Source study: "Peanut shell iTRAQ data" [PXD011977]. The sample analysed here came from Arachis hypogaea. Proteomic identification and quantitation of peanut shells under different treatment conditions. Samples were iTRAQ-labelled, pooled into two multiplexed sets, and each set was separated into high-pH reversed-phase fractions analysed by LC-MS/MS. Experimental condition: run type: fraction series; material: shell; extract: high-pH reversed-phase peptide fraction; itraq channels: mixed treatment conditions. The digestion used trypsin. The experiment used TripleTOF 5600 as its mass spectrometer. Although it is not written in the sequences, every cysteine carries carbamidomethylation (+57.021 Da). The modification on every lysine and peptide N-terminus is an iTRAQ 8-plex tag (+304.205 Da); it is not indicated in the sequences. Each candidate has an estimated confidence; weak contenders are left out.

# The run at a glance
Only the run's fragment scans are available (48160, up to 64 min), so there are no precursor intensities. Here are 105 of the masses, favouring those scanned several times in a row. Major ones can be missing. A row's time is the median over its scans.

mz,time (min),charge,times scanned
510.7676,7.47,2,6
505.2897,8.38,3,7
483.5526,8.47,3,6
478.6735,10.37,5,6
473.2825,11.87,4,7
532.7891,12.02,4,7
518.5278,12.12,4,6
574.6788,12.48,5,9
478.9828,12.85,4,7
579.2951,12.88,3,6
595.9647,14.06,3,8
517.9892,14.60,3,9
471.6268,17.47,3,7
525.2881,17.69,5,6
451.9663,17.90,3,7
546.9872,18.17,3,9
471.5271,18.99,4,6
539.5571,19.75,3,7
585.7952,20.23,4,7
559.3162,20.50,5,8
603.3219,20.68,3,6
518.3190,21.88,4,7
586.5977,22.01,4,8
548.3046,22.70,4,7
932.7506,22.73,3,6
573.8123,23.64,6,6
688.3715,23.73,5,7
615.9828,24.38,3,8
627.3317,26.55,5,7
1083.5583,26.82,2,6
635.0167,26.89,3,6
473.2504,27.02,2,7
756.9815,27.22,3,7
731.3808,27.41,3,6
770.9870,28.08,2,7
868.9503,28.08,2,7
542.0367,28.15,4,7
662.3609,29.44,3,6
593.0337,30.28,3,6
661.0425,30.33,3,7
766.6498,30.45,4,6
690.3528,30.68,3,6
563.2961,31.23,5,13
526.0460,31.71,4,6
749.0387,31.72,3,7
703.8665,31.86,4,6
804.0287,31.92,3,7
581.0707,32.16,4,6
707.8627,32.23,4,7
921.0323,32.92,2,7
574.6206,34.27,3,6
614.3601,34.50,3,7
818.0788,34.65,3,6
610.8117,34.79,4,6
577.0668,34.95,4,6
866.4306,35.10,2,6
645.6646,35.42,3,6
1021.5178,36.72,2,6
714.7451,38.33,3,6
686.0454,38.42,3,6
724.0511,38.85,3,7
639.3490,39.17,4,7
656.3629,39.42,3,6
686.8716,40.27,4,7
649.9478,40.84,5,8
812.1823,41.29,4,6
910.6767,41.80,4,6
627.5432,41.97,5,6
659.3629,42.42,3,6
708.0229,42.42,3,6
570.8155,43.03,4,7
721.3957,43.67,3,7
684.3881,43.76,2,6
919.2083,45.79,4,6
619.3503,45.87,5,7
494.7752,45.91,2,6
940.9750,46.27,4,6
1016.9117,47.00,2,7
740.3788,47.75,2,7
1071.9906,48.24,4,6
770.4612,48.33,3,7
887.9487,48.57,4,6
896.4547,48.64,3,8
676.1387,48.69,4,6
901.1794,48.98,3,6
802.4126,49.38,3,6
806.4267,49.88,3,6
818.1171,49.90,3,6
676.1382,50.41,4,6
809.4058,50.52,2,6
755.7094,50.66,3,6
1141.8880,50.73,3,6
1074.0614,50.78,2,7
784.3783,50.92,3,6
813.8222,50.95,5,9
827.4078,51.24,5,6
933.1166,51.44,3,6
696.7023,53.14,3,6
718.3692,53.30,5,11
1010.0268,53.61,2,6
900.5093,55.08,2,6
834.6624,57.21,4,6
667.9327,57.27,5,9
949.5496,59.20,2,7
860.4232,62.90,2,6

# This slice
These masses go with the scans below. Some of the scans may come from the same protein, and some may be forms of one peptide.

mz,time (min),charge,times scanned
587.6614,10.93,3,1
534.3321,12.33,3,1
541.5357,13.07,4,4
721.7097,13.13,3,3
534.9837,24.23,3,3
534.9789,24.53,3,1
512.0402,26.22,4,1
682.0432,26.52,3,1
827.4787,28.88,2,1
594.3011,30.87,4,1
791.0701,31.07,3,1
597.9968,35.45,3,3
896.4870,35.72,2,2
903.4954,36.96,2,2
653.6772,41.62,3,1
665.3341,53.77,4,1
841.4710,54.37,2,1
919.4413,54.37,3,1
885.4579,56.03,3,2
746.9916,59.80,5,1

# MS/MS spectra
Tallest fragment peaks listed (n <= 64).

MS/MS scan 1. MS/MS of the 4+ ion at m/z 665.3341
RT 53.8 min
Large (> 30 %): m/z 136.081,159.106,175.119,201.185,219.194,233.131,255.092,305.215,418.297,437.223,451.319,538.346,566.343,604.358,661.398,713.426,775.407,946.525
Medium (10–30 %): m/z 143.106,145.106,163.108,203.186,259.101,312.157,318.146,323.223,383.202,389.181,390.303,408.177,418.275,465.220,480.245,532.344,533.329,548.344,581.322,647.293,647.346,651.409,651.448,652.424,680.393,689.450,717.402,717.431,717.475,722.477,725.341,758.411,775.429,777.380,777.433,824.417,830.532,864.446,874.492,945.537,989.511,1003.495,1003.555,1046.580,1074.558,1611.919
Best candidate: INENVEAPYGFMEFFDK, 0.99
Annotated peaks: 451.319 -> y1 | 566.343 -> y2 | 713.426 -> y3 | 989.511 -> y5 | 418.297 -> b1 | 532.344 -> b2 | 775.429 -> b4 | 874.492 -> b5 | 1003.555 -> b6 | 1074.558 -> b7 | 548.344 -> y2-18 | 758.411 -> b4-17 | 390.303 -> a1 | 1046.580 -> a7 | 318.146 -> PYG internal | 389.181 -> APYG internal | 305.215 -> intact tag

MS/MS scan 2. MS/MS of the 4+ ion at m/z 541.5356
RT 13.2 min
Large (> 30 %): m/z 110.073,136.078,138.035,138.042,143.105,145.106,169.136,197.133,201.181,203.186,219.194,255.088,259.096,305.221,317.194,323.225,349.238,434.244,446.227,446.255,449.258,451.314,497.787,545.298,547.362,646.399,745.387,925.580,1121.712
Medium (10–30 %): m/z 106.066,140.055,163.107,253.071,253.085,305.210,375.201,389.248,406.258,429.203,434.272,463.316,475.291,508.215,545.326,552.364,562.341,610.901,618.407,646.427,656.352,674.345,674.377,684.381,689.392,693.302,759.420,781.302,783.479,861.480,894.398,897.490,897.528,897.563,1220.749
Best candidate: ELVHNPPPTEAEVEAAR, 0.99
Annotated peaks: 317.194 -> y3 | 446.227 -> y4 | 545.298 -> y5 | 674.345 -> y6 | 745.387 -> y7 | 646.399 -> b3 | 783.479 -> b4 | 449.258 -> b5^2 | 497.787 -> b6^2 | 429.203 -> y4-17 | 406.258 -> a1 | 618.407 -> a3 | 110.073 -> imm H | 305.210 -> intact tag

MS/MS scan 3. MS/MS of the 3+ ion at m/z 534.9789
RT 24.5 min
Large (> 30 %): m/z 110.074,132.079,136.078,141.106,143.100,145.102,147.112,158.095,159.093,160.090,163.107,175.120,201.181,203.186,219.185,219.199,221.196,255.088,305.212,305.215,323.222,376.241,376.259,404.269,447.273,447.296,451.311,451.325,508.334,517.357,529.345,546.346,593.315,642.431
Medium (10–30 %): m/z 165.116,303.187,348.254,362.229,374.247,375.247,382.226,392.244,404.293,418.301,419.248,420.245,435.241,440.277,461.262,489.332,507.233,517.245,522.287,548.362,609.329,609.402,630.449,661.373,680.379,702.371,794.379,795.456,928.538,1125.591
Best candidate: AAVEGGATIIQLR, 0.65
Annotated peaks: 175.120 -> y1 | 529.345 -> y4 | 642.431 -> y5 | 546.346 -> b3 | 158.095 -> y1-17 | 348.254 -> a1 | 305.212 -> intact tag

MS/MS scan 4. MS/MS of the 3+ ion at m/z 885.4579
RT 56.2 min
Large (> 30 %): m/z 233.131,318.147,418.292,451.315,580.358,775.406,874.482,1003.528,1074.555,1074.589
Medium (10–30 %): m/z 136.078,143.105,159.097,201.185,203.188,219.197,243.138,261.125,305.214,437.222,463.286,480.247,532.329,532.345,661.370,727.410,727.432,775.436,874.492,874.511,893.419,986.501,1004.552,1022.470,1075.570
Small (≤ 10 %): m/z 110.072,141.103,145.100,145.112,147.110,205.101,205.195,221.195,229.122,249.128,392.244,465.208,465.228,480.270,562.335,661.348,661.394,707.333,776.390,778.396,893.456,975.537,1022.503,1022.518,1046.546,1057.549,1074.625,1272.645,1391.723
Best candidate: INENVEAPYGFLEFFEK, 0.99
Annotated peaks: 451.315 -> y1 | 580.358 -> y2 | 727.432 -> y3 | 418.292 -> b1 | 532.345 -> b2 | 661.394 -> b3 | 775.436 -> b4 | 874.492 -> b5 | 1003.528 -> b6 | 1074.589 -> b7 | 1391.723 -> b10 | 986.501 -> b6-17 | 1057.549 -> b7-17 | 318.147 -> PYG internal | 136.078 -> imm Y | 305.214 -> intact tag

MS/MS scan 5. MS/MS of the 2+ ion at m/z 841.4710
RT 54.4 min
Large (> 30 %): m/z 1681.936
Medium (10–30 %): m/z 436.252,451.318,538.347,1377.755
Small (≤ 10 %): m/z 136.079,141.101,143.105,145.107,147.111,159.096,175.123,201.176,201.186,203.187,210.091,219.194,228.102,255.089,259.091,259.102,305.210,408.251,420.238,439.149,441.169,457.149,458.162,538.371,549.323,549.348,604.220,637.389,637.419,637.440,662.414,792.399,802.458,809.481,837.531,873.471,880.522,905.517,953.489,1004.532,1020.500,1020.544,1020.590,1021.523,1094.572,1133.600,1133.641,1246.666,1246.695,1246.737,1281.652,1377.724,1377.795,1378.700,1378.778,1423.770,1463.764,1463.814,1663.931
Best candidate: MILFATGLENIR, 0.90
Annotated peaks: 873.471 -> y8 | 1020.544 -> y9 | 1133.641 -> y10 | 1246.695 -> y11 | 436.252 -> b1 | 549.348 -> b2 | 662.414 -> b3 | 809.481 -> b4 | 880.522 -> b5 | 1020.590 -> b7-18 | 1377.724 -> b10-17 | 408.251 -> a1 | 305.210 -> intact tag

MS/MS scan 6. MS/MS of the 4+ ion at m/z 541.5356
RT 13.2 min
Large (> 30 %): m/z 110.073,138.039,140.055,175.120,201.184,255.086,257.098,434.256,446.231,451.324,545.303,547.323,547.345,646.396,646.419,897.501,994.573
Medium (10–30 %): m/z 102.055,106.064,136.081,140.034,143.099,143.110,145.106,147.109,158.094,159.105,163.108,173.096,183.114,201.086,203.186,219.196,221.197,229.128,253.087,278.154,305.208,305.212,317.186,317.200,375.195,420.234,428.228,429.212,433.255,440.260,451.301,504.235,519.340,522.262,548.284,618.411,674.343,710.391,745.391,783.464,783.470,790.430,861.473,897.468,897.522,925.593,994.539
Same precursor as scan 2 and at about the same time. Recurring here: that scan's b4, y4, y5, y6 and y7.
Best candidate: ELVHNPPPTEAEVEAAR, 0.99
Annotated peaks: 175.120 -> y1 | 446.231 -> y4 | 545.303 -> y5 | 674.343 -> y6 | 745.391 -> y7 | 434.256 -> b1 | 547.345 -> b2 | 646.419 -> b3 | 783.464 -> b4 | 897.501 -> b5 | 994.573 -> b6 | 158.094 -> y1-17 | 229.128 -> y2-17 | 428.228 -> y4-18 | 429.212 -> y4-17 | 440.260 -> b5-18^2 | 519.340 -> a2 | 618.411 -> a3 | 102.055 -> imm E | 110.073 -> imm H | 305.212 -> intact tag

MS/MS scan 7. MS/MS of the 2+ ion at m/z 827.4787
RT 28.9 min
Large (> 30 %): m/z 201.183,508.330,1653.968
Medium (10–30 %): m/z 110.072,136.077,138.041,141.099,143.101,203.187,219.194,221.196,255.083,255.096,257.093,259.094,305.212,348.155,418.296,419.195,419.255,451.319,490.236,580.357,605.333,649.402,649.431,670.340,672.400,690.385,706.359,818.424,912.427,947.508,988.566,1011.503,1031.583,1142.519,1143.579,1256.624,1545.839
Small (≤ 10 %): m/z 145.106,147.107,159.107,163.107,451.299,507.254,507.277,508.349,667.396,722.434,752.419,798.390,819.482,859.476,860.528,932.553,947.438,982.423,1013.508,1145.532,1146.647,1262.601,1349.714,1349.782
Best candidate: NWTLIVDGK, 0.80
Annotated peaks: 451.319 -> y1 | 508.349 -> y2 | 722.434 -> y4 | 419.255 -> b1 | 605.333 -> b2 | 819.482 -> b4 | 932.553 -> b5 | 1146.647 -> b7 | 305.212 -> intact tag

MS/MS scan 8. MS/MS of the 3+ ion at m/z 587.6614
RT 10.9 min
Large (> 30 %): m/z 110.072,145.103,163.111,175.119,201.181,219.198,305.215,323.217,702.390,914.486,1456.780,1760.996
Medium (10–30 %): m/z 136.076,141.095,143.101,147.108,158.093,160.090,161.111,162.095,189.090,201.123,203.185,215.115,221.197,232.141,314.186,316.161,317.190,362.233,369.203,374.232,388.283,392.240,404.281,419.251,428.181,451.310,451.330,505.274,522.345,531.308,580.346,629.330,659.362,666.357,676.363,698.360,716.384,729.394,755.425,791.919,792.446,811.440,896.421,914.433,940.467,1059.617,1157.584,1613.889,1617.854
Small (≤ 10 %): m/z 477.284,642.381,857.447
Best candidate: SIVSRPDGGSGLVGR, 0.99
Annotated peaks: 175.119 -> y1 | 232.141 -> y2 | 702.390 -> y8 | 914.486 -> y10 | 1157.584 -> y12 | 392.240 -> b1 | 1059.617 -> b7 | 659.362 -> b11^2 | 158.093 -> y1-17 | 215.115 -> y2-17 | 314.186 -> y3-17 | 676.363 -> y14-18^2 | 1760.996 -> parent | 305.215 -> intact tag

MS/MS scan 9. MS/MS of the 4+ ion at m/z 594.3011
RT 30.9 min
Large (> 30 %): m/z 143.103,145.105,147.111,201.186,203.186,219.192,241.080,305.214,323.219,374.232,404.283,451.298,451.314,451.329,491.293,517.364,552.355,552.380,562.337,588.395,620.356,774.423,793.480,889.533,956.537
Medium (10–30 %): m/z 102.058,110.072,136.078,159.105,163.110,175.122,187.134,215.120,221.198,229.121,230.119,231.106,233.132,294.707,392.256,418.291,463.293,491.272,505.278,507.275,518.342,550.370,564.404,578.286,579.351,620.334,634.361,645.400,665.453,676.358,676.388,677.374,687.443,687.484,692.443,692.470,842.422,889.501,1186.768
Best candidate: not identified

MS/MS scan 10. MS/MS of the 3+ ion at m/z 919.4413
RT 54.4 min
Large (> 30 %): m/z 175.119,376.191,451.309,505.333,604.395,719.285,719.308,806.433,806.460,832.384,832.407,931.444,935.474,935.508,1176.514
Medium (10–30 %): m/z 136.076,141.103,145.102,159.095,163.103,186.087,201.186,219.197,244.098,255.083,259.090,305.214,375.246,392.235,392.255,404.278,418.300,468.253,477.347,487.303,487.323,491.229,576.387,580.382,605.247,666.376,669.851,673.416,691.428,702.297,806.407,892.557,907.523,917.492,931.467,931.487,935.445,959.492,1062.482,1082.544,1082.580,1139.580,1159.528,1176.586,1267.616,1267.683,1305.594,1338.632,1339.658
Best candidate: SIVSDEFGQALENMVINNDSNR, 0.99
Annotated peaks: 175.119 -> y1 | 376.191 -> y3 | 491.229 -> y4 | 719.308 -> y6 | 832.384 -> y7 | 931.467 -> y8 | 1062.482 -> y9 | 1305.594 -> y11 | 505.333 -> b2 | 604.395 -> b3 | 691.428 -> b4 | 806.460 -> b5 | 935.508 -> b6 | 1082.580 -> b7 | 1139.580 -> b8 | 1159.528 -> y10-17 | 487.323 -> b2-18 | 673.416 -> b4-18 | 917.492 -> b6-18 | 305.214 -> intact tag

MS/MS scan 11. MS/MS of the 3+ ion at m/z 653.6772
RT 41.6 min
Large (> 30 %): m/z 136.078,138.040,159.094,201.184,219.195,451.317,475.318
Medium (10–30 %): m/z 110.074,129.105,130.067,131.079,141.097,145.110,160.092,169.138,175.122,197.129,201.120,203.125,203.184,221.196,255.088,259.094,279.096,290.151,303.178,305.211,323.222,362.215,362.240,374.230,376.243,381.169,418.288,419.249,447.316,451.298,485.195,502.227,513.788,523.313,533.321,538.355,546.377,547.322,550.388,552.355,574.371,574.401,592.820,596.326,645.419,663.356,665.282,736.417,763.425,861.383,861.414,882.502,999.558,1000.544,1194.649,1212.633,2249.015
Best candidate: GLVYFDVPVYPDDR, 0.90
Annotated peaks: 175.122 -> y1 | 290.151 -> y2 | 502.227 -> y4 | 665.282 -> y5 | 861.414 -> y7 | 362.240 -> b1 | 475.318 -> b2 | 574.401 -> b3 | 999.558 -> b6 | 485.195 -> y4-17 | 447.316 -> a2 | 136.078 -> imm Y

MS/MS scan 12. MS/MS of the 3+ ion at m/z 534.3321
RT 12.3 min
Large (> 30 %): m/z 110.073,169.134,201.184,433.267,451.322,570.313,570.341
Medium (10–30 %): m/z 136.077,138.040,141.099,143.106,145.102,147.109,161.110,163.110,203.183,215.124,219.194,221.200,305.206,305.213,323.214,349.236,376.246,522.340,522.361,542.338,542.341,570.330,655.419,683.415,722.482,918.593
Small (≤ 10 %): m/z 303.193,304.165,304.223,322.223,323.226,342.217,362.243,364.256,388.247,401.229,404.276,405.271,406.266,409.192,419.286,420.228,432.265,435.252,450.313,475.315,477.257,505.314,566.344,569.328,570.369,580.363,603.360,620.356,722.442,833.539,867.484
Best candidate: QHIPVSLAK, 0.99
Annotated peaks: 451.322 -> y1 | 522.361 -> y2 | 722.482 -> y4 | 918.593 -> y6 | 433.267 -> b1 | 570.330 -> b2 | 683.415 -> b3 | 342.217 -> b3^2 | 405.271 -> a1 | 542.338 -> a2 | 655.419 -> a3 | 110.073 -> imm H | 305.213 -> intact tag

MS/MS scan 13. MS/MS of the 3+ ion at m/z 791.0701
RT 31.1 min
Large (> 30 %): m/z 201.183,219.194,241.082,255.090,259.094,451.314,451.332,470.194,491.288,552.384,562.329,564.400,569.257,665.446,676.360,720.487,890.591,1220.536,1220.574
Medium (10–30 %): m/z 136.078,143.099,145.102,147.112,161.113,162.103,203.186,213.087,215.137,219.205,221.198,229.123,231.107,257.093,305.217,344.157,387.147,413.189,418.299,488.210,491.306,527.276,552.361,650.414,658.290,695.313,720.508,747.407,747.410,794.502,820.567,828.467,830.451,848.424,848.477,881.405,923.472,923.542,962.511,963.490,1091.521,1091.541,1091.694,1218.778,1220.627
Best candidate: WANATNEEVEEELTK, 0.99
Annotated peaks: 451.314 -> y1 | 552.361 -> y2 | 665.446 -> y3 | 794.502 -> y4 | 923.542 -> y5 | 848.424 -> y12^2 | 491.288 -> b1 | 562.329 -> b2 | 676.360 -> b3 | 747.410 -> b4 | 962.511 -> b6 | 1091.541 -> b7 | 1220.574 -> b8 | 830.451 -> b5-18

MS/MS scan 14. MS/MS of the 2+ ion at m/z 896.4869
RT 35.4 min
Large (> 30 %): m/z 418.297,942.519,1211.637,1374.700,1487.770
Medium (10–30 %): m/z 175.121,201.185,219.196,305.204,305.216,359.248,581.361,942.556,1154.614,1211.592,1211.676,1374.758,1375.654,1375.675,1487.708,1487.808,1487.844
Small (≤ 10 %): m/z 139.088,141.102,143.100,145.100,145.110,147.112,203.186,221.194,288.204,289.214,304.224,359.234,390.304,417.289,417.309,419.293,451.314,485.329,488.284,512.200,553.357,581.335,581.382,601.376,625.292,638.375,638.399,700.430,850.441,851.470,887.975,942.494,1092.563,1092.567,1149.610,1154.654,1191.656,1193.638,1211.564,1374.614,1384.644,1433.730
Best candidate: IYGPDQNVLEALR, 0.99
Annotated peaks: 175.121 -> y1 | 288.204 -> y2 | 359.234 -> y3 | 488.284 -> y4 | 601.376 -> y5 | 700.430 -> y6 | 942.519 -> y8 | 1154.614 -> y10 | 1211.637 -> y11 | 1374.700 -> y12 | 418.297 -> b1 | 581.361 -> b2 | 638.375 -> b3 | 1092.563 -> b7 | 1433.730 -> b10 | 1193.638 -> y11-18 | 1487.770 -> b11-17 | 390.304 -> a1 | 553.357 -> a2 | 887.975 -> parent-17^2

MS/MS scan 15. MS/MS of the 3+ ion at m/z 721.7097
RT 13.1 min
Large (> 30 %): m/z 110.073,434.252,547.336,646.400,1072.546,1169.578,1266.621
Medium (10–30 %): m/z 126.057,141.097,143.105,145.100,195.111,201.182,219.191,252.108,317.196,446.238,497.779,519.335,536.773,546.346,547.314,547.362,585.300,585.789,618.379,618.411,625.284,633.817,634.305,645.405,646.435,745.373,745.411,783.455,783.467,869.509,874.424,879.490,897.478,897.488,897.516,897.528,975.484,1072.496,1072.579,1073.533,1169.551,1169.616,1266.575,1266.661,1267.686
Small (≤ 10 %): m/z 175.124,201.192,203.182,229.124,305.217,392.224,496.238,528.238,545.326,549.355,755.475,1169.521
The same neutral mass as scan 2, at another charge and at about the same time. Shared peaks include scan 2's b3, b4, b6^2, y3, y4 and y7.
Best candidate: ELVHNPPPTEAEVEAAR, 0.99
Annotated peaks: 317.196 -> y3 | 446.238 -> y4 | 745.373 -> y7 | 874.424 -> y8 | 975.484 -> y9 | 1072.546 -> y10 | 536.773 -> y10^2 | 1169.578 -> y11 | 585.300 -> y11^2 | 1266.621 -> y12 | 633.817 -> y12^2 | 434.252 -> b1 | 547.336 -> b2 | 646.400 -> b3 | 783.467 -> b4 | 897.516 -> b5 | 497.779 -> b6^2 | 745.411 -> b11^2 | 879.490 -> b5-18 | 519.335 -> a2 | 618.411 -> a3 | 755.475 -> a4 | 869.509 -> a5 | 252.108 -> HN internal | 496.238 -> PPTEA internal | 625.284 -> PPTEAE internal | 110.073 -> imm H

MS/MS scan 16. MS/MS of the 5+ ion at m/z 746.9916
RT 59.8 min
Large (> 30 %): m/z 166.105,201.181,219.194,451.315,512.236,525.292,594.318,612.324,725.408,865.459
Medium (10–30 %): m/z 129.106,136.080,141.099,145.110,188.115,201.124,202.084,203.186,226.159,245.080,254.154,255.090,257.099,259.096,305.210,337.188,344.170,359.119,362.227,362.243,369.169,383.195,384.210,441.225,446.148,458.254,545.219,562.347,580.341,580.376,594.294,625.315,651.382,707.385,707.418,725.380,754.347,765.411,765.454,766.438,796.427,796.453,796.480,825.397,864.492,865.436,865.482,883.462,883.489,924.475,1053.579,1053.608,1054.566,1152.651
Best candidate: unknown

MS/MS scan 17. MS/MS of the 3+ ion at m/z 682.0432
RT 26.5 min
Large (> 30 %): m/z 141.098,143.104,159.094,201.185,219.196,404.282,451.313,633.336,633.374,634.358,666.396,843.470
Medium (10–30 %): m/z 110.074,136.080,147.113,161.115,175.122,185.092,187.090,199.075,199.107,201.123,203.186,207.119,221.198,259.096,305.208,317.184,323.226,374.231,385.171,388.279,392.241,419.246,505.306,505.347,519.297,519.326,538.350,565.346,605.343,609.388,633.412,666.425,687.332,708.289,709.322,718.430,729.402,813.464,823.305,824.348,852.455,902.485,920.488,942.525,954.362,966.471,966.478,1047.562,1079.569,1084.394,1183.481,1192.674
Best candidate: SIQM[Oxidation]EGLLWGASK, 0.99
Annotated peaks: 451.313 -> y1 | 538.350 -> y2 | 609.388 -> y3 | 666.396 -> y4 | 392.241 -> b1 | 966.478 -> b6 | 1079.569 -> b7 | 1192.674 -> b8 | 902.485 -> b6-64 | 159.094 -> imm W

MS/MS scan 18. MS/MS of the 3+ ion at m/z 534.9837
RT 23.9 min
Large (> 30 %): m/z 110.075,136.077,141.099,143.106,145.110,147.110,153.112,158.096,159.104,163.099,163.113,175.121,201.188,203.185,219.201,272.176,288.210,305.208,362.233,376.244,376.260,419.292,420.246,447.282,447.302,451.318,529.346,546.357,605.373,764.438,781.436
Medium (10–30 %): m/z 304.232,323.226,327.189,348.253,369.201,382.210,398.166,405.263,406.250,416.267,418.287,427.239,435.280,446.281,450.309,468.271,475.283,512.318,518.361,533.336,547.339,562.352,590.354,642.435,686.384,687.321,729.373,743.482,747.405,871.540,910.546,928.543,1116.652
Best candidate: AAVEGGATIIQLR, 0.99
Annotated peaks: 175.121 -> y1 | 416.267 -> y3 | 529.346 -> y4 | 642.435 -> y5 | 743.482 -> y6 | 871.540 -> y8 | 928.543 -> y9 | 376.244 -> b1 | 447.282 -> b2 | 546.357 -> b3 | 512.318 -> y4-17 | 910.546 -> y9-18 | 348.253 -> a1 | 419.292 -> a2 | 518.361 -> a3

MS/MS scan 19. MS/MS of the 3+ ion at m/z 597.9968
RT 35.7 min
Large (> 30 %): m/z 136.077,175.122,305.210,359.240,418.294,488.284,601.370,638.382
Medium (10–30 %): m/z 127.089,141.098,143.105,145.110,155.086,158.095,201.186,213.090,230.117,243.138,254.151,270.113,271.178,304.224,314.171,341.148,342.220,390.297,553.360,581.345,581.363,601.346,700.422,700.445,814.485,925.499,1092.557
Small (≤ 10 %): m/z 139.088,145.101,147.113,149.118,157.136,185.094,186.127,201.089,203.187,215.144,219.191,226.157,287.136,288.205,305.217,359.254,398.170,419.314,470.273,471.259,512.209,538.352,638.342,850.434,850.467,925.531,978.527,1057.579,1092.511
The same neutral mass as scan 14, at another charge and at about the same time. Recurring here: scan 14's b3, b7, y1, y2, y3, y4, y5 and y6.
Best candidate: IYGPDQNVLEALR, 0.99
Annotated peaks: 175.122 -> y1 | 288.205 -> y2 | 359.240 -> y3 | 488.284 -> y4 | 601.370 -> y5 | 700.445 -> y6 | 814.485 -> y7 | 1057.579 -> y9 | 418.294 -> b1 | 581.363 -> b2 | 638.382 -> b3 | 850.467 -> b5 | 978.527 -> b6 | 1092.557 -> b7 | 158.095 -> y1-17 | 271.178 -> y2-17 | 342.220 -> y3-17 | 470.273 -> y4-18 | 471.259 -> y4-17 | 925.499 -> y8-17 | 390.297 -> a1 | 553.360 -> a2 | 185.094 -> PD-28 internal | 201.089 -> EA internal | 213.090 -> PD internal | 314.171 -> LEA internal | 341.148 -> PDQ internal | 398.170 -> GPDQ internal | 136.077 -> imm Y | 305.217 -> intact tag

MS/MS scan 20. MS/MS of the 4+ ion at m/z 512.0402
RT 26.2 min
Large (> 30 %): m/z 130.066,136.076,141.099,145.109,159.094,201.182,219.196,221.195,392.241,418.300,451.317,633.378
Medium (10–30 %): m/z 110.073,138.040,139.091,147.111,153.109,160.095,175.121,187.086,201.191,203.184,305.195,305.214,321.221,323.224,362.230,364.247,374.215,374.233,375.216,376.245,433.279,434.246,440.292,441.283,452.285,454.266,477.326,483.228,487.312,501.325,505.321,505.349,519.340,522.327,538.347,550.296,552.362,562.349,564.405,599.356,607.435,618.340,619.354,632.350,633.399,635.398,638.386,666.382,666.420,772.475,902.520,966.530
Best candidate: SIQM[Oxidation]EGLLWGASK via the M+1 peak, 0.70 / SLQIRDCRM[Oxidation]LK via the M+1 peak, 0.10
More than one peptide fits the precursor and some of the fragments.
Annotated peaks for the first candidate: 451.317 -> y1 | 538.347 -> y2 | 305.195 -> y3^2 | 392.241 -> b1 | 505.321 -> b2 | 633.378 -> b3 | 487.312 -> b2-18 | 364.247 -> a1 | 477.326 -> a2 | 159.094 -> imm W

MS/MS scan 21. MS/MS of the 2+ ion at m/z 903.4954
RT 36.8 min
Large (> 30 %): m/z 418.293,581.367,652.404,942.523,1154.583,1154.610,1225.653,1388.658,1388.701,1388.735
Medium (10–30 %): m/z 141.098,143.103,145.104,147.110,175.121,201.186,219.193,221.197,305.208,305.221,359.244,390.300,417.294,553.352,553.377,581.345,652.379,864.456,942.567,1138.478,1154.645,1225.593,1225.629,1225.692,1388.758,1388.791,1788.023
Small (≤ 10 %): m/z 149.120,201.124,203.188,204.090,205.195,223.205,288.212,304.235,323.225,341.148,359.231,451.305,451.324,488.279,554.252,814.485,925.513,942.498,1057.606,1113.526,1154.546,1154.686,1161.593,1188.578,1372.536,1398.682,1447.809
Best candidate: IYAPDQNVLEALR, 0.99
Annotated peaks: 175.121 -> y1 | 359.244 -> y3 | 488.279 -> y4 | 814.485 -> y7 | 942.523 -> y8 | 1154.610 -> y10 | 1225.653 -> y11 | 1388.701 -> y12 | 418.293 -> b1 | 581.367 -> b2 | 652.404 -> b3 | 925.513 -> y8-17 | 390.300 -> a1 | 341.148 -> PDQ internal

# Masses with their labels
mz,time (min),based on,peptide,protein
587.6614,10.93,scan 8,SIVSRPDGGSGLVGR,a variant or close relative of asparagine--tRNA ligase (A0A444YZE4)
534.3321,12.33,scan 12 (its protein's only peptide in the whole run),QHIPVSLAK,Probable 6-phosphogluconolactonase (A0A445BSF3) (rests on one peptide)
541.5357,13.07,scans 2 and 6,ELVHNPPPTEAEVEAAR,asparagine--tRNA ligase (A0A444YZE4)
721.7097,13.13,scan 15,ELVHNPPPTEAEVEAAR,asparagine--tRNA ligase (A0A444YZE4)
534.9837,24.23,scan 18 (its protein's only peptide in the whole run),AAVEGGATIIQLR,Uncharacterized protein (A0A444ZC06) (rests on one peptide)
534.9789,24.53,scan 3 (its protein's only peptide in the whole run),AAVEGGATIIQLR (uncertain),"Uncharacterized protein (A0A444ZC06), if the peptide is right (rests on one peptide)"
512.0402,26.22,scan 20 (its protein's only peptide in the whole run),SIQM[Oxidation]EGLLWGASK via the M+1 peak (uncertain),"Translation elongation factor EF1B beta/delta subunit guanine nucleotide exchange domain-containing protein (A0A445A9D0), if the peptide is right (rests on one peptide)"
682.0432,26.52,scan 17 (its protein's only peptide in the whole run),SIQM[Oxidation]EGLLWGASK,Translation elongation factor EF1B beta/delta subunit guanine nucleotide exchange domain-containing protein (A0A445A9D0) (rests on one peptide)
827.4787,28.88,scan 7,NWTLIVDGK (uncertain),"Bet v I/Major latex protein domain-containing protein (A0A445C4W0), if the peptide is right"
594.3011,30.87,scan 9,unassigned,-
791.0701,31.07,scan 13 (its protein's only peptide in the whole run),WANATNEEVEEELTK,"Glutamate--tRNA ligase, chloroplastic/mitochondrial (A0A444XEB9) (rests on one peptide)"
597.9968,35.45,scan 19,IYGPDQNVLEALR,"glucan endo-1,3-beta-D-glucosidase (A0A444YHM1)"
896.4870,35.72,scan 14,IYGPDQNVLEALR,"glucan endo-1,3-beta-D-glucosidase (A0A444YHM1)"
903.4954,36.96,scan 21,IYAPDQNVLEALR,"a variant or close relative of glucan endo-1,3-beta-D-glucosidase (A0A444YHM1)"
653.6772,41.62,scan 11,GLVYFDVPVYPDDR,Protein FAM91A1 (A0A445DKT4)
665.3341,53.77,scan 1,INENVEAPYGFMEFFDK,Bet v I/Major latex protein domain-containing protein (A0A445C4W0)
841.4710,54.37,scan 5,MILFATGLENIR,asparagine--tRNA ligase (A0A444YZE4)
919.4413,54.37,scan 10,SIVSDEFGQALENMVINNDSNR,Protein FAM91A1 (A0A445DKT4)
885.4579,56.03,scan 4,INENVEAPYGFLEFFEK,a variant or close relative of Bet v I/Major latex protein domain-containing protein (A0A445C4W0)
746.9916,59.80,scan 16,unassigned,-

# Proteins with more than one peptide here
- Scans 1 and 4: 2 peptides of Bet v I/Major latex protein domain-containing protein (Ahy_A07g031745, A0A445C4W0) or of its close relatives. Scan 7 may belong here too.
- Scans 2, 5, 6, 8 and 15: 3 peptides of asparagine--tRNA ligase (Ahy_B05g074639, A0A444YZE4) or of its close relatives.
- Scans 10 and 11: 2 peptides of Protein FAM91A1 (Ahy_A04g021560, A0A445DKT4). These scans cover residues 227-240 and 326-347 of its 970 residues.
- Scans 14, 19 and 21: 2 peptides of glucan endo-1,3-beta-D-glucosidase (Ahy_B06g080309, A0A444YHM1) or of its close relatives.